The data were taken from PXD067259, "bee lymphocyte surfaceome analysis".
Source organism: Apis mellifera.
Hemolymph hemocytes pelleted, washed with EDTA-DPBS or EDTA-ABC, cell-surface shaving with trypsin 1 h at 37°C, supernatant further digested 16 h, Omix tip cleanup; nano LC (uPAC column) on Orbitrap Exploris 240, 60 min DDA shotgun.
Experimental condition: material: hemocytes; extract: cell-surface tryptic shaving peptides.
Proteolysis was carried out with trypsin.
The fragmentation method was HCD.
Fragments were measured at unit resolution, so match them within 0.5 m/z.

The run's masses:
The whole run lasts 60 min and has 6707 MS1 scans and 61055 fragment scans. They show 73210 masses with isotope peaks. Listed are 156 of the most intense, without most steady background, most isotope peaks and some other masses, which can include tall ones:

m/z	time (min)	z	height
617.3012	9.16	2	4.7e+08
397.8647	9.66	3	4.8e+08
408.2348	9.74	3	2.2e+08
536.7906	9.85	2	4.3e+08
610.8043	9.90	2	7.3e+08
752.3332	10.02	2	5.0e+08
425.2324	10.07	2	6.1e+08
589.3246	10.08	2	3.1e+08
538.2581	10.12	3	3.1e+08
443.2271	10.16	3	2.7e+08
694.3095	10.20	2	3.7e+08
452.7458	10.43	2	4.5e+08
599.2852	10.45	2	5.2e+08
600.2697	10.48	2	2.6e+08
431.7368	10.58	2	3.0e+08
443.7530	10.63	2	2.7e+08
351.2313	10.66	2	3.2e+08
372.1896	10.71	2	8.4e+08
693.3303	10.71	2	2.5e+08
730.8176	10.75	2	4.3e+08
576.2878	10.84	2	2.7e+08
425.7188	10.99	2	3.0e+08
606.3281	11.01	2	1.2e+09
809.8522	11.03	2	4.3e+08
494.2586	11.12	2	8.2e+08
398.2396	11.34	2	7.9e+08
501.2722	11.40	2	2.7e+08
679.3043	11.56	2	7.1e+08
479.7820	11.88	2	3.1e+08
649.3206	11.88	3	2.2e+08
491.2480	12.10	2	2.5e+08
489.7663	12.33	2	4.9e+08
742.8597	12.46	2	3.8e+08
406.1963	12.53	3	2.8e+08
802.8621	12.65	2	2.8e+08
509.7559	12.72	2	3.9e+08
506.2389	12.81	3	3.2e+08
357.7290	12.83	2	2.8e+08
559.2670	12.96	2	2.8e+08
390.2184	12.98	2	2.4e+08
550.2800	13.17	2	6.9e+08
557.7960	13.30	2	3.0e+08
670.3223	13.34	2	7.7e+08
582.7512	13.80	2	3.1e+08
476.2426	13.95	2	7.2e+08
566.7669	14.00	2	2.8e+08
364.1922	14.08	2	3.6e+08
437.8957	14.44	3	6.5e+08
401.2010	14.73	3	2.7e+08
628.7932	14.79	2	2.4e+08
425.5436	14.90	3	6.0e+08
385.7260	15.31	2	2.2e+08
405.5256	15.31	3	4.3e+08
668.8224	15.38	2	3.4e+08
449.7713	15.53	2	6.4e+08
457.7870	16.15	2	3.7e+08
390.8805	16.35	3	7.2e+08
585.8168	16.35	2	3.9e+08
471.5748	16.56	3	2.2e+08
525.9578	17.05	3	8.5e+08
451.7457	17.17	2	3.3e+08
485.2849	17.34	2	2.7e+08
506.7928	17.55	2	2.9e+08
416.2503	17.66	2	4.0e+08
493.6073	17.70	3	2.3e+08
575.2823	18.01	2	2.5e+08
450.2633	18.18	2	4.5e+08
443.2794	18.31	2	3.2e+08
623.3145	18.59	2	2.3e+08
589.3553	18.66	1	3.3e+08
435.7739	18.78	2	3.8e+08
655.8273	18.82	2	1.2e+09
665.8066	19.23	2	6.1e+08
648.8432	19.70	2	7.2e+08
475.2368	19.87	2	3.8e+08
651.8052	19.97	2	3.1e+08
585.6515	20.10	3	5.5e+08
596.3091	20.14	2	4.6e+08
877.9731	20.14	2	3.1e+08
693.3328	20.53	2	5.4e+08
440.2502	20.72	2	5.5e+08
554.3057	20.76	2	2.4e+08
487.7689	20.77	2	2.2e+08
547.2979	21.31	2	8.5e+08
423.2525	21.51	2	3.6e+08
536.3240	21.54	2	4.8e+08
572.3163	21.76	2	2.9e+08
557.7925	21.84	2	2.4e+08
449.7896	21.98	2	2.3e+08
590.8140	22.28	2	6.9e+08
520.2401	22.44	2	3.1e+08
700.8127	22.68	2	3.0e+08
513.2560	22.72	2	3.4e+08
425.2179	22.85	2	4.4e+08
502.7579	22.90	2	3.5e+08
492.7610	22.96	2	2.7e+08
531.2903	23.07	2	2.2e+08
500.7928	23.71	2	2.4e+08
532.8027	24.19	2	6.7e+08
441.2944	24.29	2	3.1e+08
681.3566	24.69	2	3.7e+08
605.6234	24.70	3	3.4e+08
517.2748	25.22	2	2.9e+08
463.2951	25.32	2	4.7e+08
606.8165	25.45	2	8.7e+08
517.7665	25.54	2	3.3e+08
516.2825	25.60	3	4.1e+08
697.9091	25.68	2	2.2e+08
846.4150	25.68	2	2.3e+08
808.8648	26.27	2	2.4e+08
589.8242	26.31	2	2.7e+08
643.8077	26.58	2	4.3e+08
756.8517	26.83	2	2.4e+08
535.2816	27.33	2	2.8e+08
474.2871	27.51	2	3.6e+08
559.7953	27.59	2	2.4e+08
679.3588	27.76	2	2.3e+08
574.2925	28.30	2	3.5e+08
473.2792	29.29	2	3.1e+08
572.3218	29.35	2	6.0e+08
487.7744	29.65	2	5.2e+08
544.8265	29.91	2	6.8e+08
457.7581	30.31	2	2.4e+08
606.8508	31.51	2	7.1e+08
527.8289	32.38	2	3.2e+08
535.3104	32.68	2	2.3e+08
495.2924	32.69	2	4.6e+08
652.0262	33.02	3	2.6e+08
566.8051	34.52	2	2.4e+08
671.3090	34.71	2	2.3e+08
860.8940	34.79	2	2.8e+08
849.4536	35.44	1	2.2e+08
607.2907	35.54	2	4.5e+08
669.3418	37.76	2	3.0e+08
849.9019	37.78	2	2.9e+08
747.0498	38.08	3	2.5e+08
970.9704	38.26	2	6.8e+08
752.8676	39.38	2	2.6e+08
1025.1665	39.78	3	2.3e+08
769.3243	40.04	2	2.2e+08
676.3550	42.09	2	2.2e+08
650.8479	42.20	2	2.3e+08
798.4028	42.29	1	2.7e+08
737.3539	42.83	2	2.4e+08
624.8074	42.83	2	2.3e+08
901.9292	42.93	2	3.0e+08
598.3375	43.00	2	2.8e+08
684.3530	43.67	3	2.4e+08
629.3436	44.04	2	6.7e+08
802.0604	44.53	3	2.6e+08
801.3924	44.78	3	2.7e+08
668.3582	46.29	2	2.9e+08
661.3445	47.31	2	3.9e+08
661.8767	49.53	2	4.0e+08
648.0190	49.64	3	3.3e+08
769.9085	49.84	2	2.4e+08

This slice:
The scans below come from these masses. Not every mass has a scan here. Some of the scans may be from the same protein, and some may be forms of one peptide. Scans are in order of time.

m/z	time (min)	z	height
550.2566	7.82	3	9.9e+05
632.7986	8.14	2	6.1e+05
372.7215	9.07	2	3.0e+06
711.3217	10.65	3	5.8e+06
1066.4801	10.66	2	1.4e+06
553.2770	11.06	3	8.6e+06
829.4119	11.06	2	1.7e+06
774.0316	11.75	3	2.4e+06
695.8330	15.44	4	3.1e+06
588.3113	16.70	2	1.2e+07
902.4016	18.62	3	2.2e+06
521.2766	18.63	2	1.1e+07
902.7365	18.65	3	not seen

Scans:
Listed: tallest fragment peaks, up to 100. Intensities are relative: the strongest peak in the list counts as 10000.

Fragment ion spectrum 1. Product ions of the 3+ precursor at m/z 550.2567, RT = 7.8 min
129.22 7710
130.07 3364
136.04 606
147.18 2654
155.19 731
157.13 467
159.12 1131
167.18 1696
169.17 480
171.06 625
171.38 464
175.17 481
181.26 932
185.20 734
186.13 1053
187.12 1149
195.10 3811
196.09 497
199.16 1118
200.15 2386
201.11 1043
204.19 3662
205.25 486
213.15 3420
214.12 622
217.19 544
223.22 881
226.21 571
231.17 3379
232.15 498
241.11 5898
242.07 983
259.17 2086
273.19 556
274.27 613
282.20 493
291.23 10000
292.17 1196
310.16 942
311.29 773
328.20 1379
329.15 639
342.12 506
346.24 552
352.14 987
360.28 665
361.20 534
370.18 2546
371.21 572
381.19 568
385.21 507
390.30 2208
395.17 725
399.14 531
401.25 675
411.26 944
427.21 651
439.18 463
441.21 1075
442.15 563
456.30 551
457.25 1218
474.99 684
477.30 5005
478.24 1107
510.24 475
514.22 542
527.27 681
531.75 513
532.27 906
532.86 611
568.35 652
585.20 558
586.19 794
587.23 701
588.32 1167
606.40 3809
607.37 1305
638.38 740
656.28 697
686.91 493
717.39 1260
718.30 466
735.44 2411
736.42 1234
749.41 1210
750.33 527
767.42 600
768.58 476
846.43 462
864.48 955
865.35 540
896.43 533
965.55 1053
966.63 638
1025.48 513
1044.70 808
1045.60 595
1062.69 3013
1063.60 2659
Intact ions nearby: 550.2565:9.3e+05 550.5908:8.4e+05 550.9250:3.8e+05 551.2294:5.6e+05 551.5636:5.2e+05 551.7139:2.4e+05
Assigned peaks:
  147.18 y1 +K
  204.19 y2 +G
  291.23 y3 +S
  390.30 y4 +V
  477.30 y5 +S
  606.40 y6 +E
  735.44 y7 +E
  864.48 y8 +E
  965.55 y9 +T
  1062.69 y10 +P
  259.17 b2 +EE
  129.22 y1-H2O
  273.19 y3-H2O
  588.32 y6-H2O
  717.39 y7-H2O
  241.11 b2-H2O
  370.18 b3-H2O
  441.21 b4-H2O
  767.42 b7-H2O
  896.43 b8-H2O
  1025.48 b9-H2O
  231.17 a2
  371.21 b3-H2O M+1
  478.24 y5 M+1
  607.37 y6 M+1
  718.30 y7-H2O M+1
  736.42 y7 M+1
  865.35 y8 M+1
  966.63 y9 M+1
Peptide: EEEAKPTEEESVSGK 99%
From: Titin isoform X1 (LOC726252, A0A7M7GQX0)

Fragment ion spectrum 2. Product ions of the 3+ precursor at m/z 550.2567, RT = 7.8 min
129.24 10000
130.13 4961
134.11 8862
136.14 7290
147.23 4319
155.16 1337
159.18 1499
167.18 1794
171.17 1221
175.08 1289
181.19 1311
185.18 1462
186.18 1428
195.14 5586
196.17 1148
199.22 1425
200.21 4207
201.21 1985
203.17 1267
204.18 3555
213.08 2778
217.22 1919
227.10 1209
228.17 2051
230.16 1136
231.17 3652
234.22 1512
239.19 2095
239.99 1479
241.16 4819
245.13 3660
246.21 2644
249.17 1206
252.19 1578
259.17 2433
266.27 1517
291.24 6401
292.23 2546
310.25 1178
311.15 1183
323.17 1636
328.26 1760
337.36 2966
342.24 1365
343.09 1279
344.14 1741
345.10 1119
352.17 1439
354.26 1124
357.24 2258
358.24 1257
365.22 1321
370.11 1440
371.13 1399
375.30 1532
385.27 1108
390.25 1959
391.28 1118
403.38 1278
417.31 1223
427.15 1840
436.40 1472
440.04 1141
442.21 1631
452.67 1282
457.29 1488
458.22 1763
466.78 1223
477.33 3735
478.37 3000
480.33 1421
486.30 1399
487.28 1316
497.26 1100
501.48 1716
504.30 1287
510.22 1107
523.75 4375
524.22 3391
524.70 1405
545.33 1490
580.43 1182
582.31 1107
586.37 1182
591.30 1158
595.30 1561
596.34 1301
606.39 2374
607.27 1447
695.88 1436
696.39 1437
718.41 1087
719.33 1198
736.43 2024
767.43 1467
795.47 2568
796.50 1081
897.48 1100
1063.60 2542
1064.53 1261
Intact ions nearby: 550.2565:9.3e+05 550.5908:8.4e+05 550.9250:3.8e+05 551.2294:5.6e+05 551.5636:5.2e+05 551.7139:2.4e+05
Same precursor as scan 1 and at about the same time. Shared peaks include scan 1's b2, y1, y2, y3, y4, y5 and y6.
Assigned peaks:
  147.23 y1 +K
  204.18 y2 +G
  291.24 y3 +S
  390.25 y4 +V
  477.33 y5 +S
  606.39 y6 +E
  695.88 y13^2+
  259.17 b2 +EE
  129.24 y1-H2O
  241.16 b2-H2O
  767.43 b7-H2O
  231.17 a2
Peptide: EEEAKPTEEESVSGK 99%
From: Titin isoform X1 (LOC726252, A0A7M7GQX0)

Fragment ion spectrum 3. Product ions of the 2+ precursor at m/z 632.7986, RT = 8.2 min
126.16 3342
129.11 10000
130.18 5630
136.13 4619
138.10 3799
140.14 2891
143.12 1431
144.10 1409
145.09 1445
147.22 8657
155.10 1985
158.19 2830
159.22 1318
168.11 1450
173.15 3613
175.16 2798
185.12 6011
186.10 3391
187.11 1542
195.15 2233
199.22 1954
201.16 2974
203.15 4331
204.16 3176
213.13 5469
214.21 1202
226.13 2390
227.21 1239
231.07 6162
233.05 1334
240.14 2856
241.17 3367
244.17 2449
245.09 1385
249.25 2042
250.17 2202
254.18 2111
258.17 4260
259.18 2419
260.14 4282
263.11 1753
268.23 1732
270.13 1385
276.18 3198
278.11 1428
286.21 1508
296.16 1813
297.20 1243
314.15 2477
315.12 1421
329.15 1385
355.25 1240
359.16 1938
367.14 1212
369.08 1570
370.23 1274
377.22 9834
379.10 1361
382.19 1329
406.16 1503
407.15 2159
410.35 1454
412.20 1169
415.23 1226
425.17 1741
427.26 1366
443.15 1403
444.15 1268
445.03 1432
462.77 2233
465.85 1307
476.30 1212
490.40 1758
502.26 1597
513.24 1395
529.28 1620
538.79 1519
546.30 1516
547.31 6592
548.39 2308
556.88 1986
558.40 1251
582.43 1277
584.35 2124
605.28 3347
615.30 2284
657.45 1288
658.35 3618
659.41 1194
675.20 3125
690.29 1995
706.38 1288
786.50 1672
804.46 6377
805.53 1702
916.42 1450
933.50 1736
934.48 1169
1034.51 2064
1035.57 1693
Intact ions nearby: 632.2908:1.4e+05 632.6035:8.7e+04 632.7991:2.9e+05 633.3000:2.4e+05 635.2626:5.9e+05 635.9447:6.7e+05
Assigned peaks:
  147.22 y1 +K
  276.18 y2 +E
  377.22 y3 +T
  490.40 y4 +I
  547.31 y5 +G
  675.20 y6 +Q
  804.46 y7 +E
  933.50 y8 +E
  1034.51 y9 +T
  231.07 b2 +ET
  129.11 y1-H2O
  359.16 y3-H2O
  529.28 y5-H2O
  916.42 y8-NH3
  213.13 b2-H2O
  314.15 b3-H2O
  443.15 b4-H2O
  203.15 a2
  548.39 y5 M+1
  805.53 y7 M+1
  934.48 y8 M+1
  1035.57 y9 M+1
Peptide: ETTEEQGITEK 99%
From: Titin isoform X1 (LOC726252, A0A7M7GQX0)

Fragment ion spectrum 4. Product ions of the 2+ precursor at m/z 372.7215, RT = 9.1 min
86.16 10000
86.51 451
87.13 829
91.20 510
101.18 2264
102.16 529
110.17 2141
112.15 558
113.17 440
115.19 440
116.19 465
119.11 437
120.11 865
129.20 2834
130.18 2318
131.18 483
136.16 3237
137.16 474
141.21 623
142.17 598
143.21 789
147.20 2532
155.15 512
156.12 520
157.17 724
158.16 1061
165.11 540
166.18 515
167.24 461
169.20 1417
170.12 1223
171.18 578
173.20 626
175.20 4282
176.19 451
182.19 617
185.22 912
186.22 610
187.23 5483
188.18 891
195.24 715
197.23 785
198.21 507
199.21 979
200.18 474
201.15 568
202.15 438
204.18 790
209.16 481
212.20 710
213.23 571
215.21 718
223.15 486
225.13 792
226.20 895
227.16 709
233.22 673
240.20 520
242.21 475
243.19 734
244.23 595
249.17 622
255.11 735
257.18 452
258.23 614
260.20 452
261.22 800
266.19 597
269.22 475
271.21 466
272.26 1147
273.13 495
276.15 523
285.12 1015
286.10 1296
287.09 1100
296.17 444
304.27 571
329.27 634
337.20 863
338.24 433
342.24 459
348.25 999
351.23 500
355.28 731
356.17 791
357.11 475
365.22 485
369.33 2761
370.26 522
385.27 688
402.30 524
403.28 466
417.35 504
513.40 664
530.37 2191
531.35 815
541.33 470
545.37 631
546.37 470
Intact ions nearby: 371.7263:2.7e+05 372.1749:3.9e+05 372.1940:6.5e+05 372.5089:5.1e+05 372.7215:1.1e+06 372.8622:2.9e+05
Assigned peaks:
  147.20 y1 +K
  204.18 y2 +G
  261.22 y3 +G
  385.27 b3 +RID
  541.33 b5 +VG
  242.21 a2
  129.20 a1 or y1-H2O
  86.16 L/I immonium
Peptide: RIDVGGK 40%

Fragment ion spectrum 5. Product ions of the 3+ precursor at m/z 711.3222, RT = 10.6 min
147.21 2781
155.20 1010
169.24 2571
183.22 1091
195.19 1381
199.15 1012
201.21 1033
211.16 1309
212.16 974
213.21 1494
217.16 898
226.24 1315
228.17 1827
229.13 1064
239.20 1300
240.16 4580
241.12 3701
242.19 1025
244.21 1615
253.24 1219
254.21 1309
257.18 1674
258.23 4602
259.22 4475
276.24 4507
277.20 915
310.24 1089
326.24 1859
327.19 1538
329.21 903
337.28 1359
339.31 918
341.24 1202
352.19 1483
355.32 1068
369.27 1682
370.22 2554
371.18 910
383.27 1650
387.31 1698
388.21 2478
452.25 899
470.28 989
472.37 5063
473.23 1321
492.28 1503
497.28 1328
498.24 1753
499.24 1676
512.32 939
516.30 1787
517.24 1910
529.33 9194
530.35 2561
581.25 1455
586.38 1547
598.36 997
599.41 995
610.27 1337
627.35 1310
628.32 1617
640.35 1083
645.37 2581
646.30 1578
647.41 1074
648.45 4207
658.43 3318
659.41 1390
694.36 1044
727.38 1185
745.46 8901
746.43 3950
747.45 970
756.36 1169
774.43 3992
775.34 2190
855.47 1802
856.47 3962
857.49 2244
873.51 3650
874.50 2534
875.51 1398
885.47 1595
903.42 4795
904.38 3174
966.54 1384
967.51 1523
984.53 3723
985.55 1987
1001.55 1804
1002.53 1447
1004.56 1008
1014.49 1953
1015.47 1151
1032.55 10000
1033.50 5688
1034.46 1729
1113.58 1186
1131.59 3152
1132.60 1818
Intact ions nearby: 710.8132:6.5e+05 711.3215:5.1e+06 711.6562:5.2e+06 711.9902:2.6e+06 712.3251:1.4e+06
Assigned peaks:
  147.21 y1 +K
  276.24 y2 +E
  472.37 y4 +PV
  529.33 y5 +G
  658.43 y6 +E
  745.46 y7 +S
  873.51 y8 +Q
  1001.55 y9 +Q
  258.23 b2 +KE
  387.31 b3 +E
  516.30 b4 +E
  645.37 b5 +E
  774.43 b6 +E
  903.42 b7 +E
  452.25 b7^2+
  1032.55 b8 +E
  1131.59 b9 +V
  694.36 b11^2+ +QQ
  512.32 y5-NH3
  855.47 y8-H2O
  856.47 y8-NH3
  369.27 b3-H2O
  370.22 b3-NH3
  627.35 b5-H2O
  628.32 b5-NH3
  756.36 b6-H2O
  885.47 b7-H2O
  1014.49 b8-H2O
  1113.58 b9-H2O
  984.53 b17-H2O^2+ or y9-NH3
  371.18 b3-NH3 M+1
  473.23 y4 M+1
  530.35 y5 M+1
  659.41 y6 M+1
  746.43 y7 M+1
  775.34 b6 M+1
  857.49 y8-NH3 M+1
  874.50 y8 M+1
  904.38 b7 M+1
  1033.50 b8 M+1
  1132.60 b9 M+1
Peptide: KEEEEEEEVQQSEGPVEK 99%
From: Titin isoform X1 (LOC726252, A0A7M7GQX0)

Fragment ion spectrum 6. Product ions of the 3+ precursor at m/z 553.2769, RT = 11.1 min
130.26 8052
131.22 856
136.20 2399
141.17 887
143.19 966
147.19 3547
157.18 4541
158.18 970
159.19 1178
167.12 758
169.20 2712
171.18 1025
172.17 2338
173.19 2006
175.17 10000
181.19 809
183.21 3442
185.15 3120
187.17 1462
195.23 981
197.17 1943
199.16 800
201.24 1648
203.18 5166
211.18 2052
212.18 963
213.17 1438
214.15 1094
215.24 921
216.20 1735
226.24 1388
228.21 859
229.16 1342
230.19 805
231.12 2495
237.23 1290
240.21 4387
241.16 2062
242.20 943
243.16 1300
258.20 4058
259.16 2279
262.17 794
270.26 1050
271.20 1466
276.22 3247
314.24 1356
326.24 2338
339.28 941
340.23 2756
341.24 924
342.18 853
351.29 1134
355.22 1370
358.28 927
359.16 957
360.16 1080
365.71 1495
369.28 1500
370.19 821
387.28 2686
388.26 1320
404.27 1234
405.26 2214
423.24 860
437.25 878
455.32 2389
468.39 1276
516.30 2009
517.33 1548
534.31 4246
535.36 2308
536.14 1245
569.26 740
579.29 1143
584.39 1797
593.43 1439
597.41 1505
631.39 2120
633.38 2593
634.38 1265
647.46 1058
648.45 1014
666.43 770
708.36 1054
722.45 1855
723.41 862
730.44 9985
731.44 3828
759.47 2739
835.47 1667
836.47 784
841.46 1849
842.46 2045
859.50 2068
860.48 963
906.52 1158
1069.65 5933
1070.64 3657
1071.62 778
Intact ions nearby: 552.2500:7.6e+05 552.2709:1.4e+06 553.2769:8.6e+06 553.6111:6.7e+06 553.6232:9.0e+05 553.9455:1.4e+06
Assigned peaks:
  147.19 y1 +K
  276.22 y2 +E
  405.26 y3 +E
  534.31 y4 +E
  633.38 y5 +V
  730.44 y6 +P
  859.50 y7 +E
  1069.65 y9 +PI
  203.18 b2 +TT
  258.20 y2-H2O
  387.28 y3-H2O
  516.30 y4-H2O
  185.15 b2-H2O
  314.24 b3-H2O
  175.17 a2
  634.38 y5 M+1
  731.44 y6 M+1
  860.48 y7 M+1
  1070.64 y9 M+1
Peptide: TTEEKPIEPVEEEK 99%
From: Titin isoform X1 (LOC726252, A0A7M7GQX0)

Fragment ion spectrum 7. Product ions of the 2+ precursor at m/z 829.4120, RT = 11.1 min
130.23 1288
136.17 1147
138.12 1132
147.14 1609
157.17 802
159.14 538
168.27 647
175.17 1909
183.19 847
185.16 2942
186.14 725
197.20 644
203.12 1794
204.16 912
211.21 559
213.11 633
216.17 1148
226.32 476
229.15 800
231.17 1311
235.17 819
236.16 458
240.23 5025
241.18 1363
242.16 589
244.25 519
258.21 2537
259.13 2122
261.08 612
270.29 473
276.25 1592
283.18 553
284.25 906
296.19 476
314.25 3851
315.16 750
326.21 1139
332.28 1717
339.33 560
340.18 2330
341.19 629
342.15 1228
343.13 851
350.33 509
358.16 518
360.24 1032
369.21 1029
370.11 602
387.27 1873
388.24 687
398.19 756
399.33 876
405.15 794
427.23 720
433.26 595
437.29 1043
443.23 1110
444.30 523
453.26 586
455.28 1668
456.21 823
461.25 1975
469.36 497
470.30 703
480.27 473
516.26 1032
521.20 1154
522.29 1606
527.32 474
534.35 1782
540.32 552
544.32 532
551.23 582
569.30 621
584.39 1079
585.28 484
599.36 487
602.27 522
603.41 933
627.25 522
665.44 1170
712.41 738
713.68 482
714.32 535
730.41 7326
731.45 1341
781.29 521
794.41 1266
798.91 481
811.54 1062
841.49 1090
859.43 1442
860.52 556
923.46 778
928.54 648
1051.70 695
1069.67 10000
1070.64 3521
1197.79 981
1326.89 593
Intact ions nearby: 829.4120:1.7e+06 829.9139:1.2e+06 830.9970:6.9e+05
Same neutral mass as scan 6, at another charge and at about the same time. Recurring here: that scan's b2, y1, y2, y3, y4, y6, y7 and y9.
Assigned peaks:
  147.14 y1 +K
  276.25 y2 +E
  405.15 y3 +E
  534.35 y4 +E
  730.41 y6 +PV
  859.43 y7 +E
  1069.67 y9 +PI
  1197.79 y10 +K
  599.36 y10^2+
  203.12 b2 +TT
  332.28 b3 +E
  461.25 b4 +E
  928.54 b8
  258.21 y2-H2O
  387.27 y3-H2O
  516.26 y4-H2O
  712.41 y6-H2O
  841.49 y7-H2O
  185.16 b2-H2O
  314.25 b3-H2O
  443.23 b4-H2O
  175.17 a2
  433.26 a4
  731.45 y6 M+1
  860.52 y7 M+1
  1070.64 y9 M+1
Peptide: TTEEKPIEPVEEEK 99%
From: Titin isoform X1 (LOC726252, A0A7M7GQX0)

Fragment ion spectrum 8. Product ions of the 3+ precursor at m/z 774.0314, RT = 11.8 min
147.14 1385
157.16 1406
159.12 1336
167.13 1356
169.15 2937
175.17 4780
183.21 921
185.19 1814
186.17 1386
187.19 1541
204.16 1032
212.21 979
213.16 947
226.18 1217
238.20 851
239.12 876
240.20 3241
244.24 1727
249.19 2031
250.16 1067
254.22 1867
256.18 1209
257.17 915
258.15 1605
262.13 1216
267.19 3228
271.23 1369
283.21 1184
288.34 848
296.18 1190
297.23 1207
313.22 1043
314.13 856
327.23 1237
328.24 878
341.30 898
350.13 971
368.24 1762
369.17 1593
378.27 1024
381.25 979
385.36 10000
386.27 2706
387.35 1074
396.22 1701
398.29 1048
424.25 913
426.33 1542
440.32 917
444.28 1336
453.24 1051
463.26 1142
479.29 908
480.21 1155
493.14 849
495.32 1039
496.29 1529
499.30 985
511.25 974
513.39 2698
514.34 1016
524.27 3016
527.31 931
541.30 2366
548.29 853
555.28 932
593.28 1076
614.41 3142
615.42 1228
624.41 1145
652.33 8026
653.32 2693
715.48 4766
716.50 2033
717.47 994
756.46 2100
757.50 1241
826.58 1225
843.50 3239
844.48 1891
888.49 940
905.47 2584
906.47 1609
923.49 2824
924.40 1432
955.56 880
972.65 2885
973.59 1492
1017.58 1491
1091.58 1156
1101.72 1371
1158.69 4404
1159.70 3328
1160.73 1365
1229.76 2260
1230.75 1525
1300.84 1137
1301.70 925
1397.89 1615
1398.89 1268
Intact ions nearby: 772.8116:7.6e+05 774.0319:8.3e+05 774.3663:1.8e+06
Assigned peaks:
  175.17 y1 +R
  288.34 y2 +I
  385.36 y3 +P
  513.39 y4 +Q
  614.41 y5 +T
  715.48 y6 +T
  843.50 y7 +Q
  972.65 y8 +E
  1101.72 y9 +E
  1158.69 y10 +G
  1229.76 y11 +A
  267.19 b2 +HE
  396.22 b3 +E
  524.27 b4 +Q
  652.33 b5 +Q
  923.49 b8 +PSS
  1091.58 b10 +PA
  157.16 y1-H2O
  271.23 y2-NH3
  955.56 y8-NH3
  249.19 b2-H2O
  905.47 b8-H2O
  368.24 a3
  496.29 a4 or y4-NH3
  386.27 y3 M+1
  514.34 y4 M+1
  653.32 b5 M+1
  716.50 y6 M+1
  844.48 y7 M+1
  924.40 b8 M+1
  973.59 y8 M+1
  1159.70 y10 M+1
  1230.75 y11 M+1
Peptide: HEEQQPSSPAAGEEQTTQPIR 99%
From: Titin isoform X1 (LOC726252, A0A7M7GQX0)

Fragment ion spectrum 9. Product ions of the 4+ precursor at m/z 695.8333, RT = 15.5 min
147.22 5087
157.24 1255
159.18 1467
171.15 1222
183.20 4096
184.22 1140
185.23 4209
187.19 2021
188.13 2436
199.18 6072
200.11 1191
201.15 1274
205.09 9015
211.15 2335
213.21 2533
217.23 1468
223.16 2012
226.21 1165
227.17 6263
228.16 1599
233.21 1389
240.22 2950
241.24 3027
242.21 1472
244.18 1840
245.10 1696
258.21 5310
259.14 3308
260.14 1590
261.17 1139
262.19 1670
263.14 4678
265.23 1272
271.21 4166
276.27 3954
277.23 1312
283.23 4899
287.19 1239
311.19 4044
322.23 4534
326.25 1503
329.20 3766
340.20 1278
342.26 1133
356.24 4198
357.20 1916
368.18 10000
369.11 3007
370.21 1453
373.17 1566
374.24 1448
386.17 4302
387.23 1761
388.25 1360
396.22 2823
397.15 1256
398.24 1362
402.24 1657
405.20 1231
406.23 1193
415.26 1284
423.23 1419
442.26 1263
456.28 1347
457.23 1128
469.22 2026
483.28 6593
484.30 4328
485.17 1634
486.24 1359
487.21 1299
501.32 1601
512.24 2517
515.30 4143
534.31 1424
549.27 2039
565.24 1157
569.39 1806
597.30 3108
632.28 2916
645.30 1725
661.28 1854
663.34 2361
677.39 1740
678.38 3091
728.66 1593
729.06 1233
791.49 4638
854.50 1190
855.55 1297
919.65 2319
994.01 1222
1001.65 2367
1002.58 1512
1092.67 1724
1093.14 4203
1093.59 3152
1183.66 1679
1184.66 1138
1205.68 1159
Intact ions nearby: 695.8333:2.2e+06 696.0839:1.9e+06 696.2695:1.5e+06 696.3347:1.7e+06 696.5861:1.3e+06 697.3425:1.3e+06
Assigned peaks:
  147.22 y1 +K
  276.27 y2 +E
  405.20 y3 +E
  534.31 y4 +E
  663.34 y5 +E
  791.49 y6 +K
  1001.65 y8 +PI
  1092.67 y18^2+
  211.15 b2 +LP
  340.20 b3 +E
  469.22 b4 +E
  597.30 b5 +Q
  322.23 b3-H2O
  677.39 b6-NH3
  183.20 a2
  1002.58 y8 M+1
Peptide: LPEEQPTEEQRPSEEPIKEEEEK 99%
From: Titin isoform X1 (LOC726252, A0A7M7GQX0)

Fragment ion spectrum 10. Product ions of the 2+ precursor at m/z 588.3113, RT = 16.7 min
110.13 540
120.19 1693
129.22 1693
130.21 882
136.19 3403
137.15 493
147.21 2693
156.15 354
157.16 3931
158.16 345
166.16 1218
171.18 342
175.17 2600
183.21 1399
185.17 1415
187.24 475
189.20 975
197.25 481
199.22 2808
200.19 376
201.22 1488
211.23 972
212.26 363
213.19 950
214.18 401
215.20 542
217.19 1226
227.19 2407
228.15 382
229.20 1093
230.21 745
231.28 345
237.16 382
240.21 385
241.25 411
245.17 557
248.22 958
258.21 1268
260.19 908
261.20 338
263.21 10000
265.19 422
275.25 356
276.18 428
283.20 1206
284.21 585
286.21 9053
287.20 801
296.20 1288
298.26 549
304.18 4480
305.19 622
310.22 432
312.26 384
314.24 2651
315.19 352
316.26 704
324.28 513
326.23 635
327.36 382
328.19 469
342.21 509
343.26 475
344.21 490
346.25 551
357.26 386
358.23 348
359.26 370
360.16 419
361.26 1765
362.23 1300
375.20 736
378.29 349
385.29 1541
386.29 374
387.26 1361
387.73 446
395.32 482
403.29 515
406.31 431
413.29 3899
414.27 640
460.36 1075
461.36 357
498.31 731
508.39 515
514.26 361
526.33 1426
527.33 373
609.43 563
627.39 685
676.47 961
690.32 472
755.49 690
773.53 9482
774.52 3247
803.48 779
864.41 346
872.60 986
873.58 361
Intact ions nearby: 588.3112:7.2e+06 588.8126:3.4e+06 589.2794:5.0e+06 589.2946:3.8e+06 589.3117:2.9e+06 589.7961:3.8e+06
Assigned peaks:
  147.21 y1 +K
  248.22 y2 +T
  361.26 y3 +L
  460.36 y4 +V
  676.47 y6 +SE
  773.53 y7 +P
  387.26 y7^2+
  872.60 y8 +V
  175.17 b2 +SS
  304.18 b3 +E
  403.29 b4 +V
  129.22 y1-H2O
  755.49 y7-H2O
  157.16 b2-H2O
  286.21 b3-H2O
  385.29 b4-H2O
  276.18 a3
  386.29 b4-H2O M+1
  461.36 y4 M+1
  774.52 y7 M+1
  873.58 y8 M+1
Peptide: SSEVPSEVLTK 99%
From: Titin isoform X1 (LOC726252, A0A7M7GQX0)

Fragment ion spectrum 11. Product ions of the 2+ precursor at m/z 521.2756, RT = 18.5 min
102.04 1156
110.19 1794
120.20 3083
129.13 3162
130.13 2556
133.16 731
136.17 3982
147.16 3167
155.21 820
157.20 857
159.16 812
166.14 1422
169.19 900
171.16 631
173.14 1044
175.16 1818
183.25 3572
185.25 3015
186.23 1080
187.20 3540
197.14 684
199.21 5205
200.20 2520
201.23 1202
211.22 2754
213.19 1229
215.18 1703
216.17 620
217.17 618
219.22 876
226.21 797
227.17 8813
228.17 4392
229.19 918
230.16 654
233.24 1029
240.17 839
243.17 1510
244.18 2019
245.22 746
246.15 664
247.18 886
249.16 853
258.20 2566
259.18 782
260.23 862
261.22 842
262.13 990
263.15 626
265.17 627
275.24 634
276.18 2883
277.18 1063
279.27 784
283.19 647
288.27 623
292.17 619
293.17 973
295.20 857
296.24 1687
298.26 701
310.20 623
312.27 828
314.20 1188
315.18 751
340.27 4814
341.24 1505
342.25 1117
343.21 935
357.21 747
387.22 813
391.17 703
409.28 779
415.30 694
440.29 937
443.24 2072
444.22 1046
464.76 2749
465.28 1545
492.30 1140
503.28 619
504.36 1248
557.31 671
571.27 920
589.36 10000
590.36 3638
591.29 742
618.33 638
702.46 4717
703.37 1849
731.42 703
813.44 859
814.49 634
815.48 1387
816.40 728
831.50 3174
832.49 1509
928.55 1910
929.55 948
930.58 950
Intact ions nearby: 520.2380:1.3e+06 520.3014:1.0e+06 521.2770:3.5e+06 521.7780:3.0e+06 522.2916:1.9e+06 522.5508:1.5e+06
Assigned peaks:
  147.16 y1 +K
  276.18 y2 +E
  492.30 y4 +SE
  589.36 y5 +P
  295.20 y5^2+
  702.46 y6 +L
  831.50 y7 +E
  928.55 y8 +P
  464.76 y8^2+
  211.22 b2 +LP
  340.27 b3 +E
  129.13 y1-H2O
  258.20 y2-H2O
  387.22 y3-H2O
  813.44 y7-H2O
  183.25 a2
  312.27 a3
  590.36 y5 M+1
  703.37 y6 M+1
  832.49 y7 M+1
  929.55 y8 M+1
Peptide: LPELPSEEK 99%
From: Titin isoform X1 (LOC726252, A0A7M7GQX0)

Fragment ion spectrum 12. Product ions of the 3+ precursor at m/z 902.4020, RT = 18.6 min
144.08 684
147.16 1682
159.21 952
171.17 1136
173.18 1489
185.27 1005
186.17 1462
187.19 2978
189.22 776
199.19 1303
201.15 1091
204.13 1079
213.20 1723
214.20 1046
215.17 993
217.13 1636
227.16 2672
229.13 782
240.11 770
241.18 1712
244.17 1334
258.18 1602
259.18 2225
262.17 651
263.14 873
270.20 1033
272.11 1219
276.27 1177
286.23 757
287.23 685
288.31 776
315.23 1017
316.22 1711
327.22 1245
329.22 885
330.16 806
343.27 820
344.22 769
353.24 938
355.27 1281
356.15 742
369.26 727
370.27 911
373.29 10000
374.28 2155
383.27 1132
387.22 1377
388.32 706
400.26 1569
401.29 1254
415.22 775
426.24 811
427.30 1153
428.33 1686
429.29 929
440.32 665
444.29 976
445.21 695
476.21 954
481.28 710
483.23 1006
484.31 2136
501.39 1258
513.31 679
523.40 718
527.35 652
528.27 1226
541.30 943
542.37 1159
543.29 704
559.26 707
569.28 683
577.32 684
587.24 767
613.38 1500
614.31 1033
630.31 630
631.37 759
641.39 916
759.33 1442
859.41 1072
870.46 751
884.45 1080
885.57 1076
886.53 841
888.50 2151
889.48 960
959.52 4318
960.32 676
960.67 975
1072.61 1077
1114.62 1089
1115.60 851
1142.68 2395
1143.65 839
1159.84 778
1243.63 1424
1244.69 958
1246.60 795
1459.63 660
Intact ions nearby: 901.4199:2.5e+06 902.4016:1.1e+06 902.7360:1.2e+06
Assigned peaks:
  147.16 y1 +K
  276.27 y2 +E
  373.29 y3 +P
  501.39 y4 +Q
  630.31 y5 +E
  759.33 y6 +E
  888.50 y7 +E
  959.52 y8 +A
  1072.61 y9 +L
  1246.60 y11 +SS
  187.19 b2 +GE
  316.22 b3 +E
  859.41 b7
  1243.63 b11
  1459.63 b13 +SE
  258.18 y2-H2O
  259.18 y2-NH3
  355.27 y3-H2O
  484.31 y4-NH3
  613.38 y5-NH3
  870.46 y7-H2O
  427.30 b4-H2O
  1114.62 a10
  1142.68 b10 or y10-NH3
  374.28 y3 M+1
  889.48 y7 M+1
  960.32 y8 M+1
  1244.69 b11 M+1
Peptide: GEEEEERPSVTSESSLAEEEQPEK 99%
From: Titin isoform X1 (LOC726252, A0A7M7GQX0)

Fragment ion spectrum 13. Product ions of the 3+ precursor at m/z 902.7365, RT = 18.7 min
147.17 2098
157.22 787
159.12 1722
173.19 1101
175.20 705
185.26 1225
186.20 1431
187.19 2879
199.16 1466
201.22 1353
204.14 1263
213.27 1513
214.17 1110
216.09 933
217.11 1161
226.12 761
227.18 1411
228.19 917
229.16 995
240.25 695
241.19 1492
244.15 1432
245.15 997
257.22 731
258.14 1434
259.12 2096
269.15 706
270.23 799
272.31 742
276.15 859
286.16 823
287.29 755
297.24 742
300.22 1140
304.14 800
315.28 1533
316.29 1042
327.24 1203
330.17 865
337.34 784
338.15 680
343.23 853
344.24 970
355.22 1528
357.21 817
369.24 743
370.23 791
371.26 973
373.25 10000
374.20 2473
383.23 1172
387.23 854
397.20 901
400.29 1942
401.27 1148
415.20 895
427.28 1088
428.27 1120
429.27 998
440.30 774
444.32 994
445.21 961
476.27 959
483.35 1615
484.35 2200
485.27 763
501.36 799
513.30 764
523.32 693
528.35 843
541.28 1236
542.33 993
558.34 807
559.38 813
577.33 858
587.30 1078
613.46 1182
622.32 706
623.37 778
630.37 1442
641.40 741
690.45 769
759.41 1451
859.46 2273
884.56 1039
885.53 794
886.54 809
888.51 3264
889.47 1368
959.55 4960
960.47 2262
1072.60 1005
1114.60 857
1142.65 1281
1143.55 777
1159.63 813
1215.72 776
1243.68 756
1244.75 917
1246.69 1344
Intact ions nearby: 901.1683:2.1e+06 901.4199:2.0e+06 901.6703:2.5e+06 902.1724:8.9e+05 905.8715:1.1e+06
Assigned peaks:
  147.17 y1 +K
  276.15 y2 +E
  373.25 y3 +P
  501.36 y4 +Q
  630.37 y5 +E
  759.41 y6 +E
  888.51 y7 +E
  959.55 y8 +A
  1072.60 y9 +L
  1159.63 y10 +S
  1246.69 y11 +S
  187.19 b2 +GE
  859.46 b7
  1243.68 b11
  622.32 b11^2+
  483.35 y4-H2O
  484.35 y4-NH3
  159.12 a2
  1114.60 a10
  374.20 y3 M+1
  485.27 y4-NH3 M+1
  889.47 y7 M+1
  960.47 y8 M+1
Peptide: GEEEEERPSVTSESSLAEEEQPEK with an M+1 precursor 99%
From: Titin isoform X1 (LOC726252, A0A7M7GQX0)

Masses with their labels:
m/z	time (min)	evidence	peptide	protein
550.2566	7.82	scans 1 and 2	EEEAKPTEEESVSGK	Titin isoform X1 (A0A7M7GQX0)
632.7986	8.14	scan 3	ETTEEQGITEK	Titin isoform X1 (A0A7M7GQX0)
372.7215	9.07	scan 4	RIDVGGK (only a guess)	-
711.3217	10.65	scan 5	KEEEEEEEVQQSEGPVEK	Titin isoform X1 (A0A7M7GQX0)
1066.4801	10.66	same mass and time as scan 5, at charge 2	KEEEEEEEVQQSEGPVEK	Titin isoform X1 (A0A7M7GQX0)
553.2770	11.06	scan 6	TTEEKPIEPVEEEK	Titin isoform X1 (A0A7M7GQX0)
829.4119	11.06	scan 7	TTEEKPIEPVEEEK	Titin isoform X1 (A0A7M7GQX0)
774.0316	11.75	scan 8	HEEQQPSSPAAGEEQTTQPIR	Titin isoform X1 (A0A7M7GQX0)
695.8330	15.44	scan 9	LPEEQPTEEQRPSEEPIKEEEEK	Titin isoform X1 (A0A7M7GQX0)
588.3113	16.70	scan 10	SSEVPSEVLTK	Titin isoform X1 (A0A7M7GQX0)
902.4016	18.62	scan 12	GEEEEERPSVTSESSLAEEEQPEK	Titin isoform X1 (A0A7M7GQX0)
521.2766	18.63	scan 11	LPELPSEEK	Titin isoform X1 (A0A7M7GQX0)
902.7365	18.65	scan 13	GEEEEERPSVTSESSLAEEEQPEK with an M+1 precursor	Titin isoform X1 (A0A7M7GQX0)

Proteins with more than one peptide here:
- Scans 1, 2, 3, 5, 6, 7, 8, 9, 10, 11, 12 and 13: 9 peptides of Titin isoform X1 (LOC726252, A0A7M7GQX0). These scans cover residues 454-492, 496-504, 1212-1234, 1277-1290, 1445-1462, 2006-2026, 2311-2321 and 2734-2744 of its 3351 residues.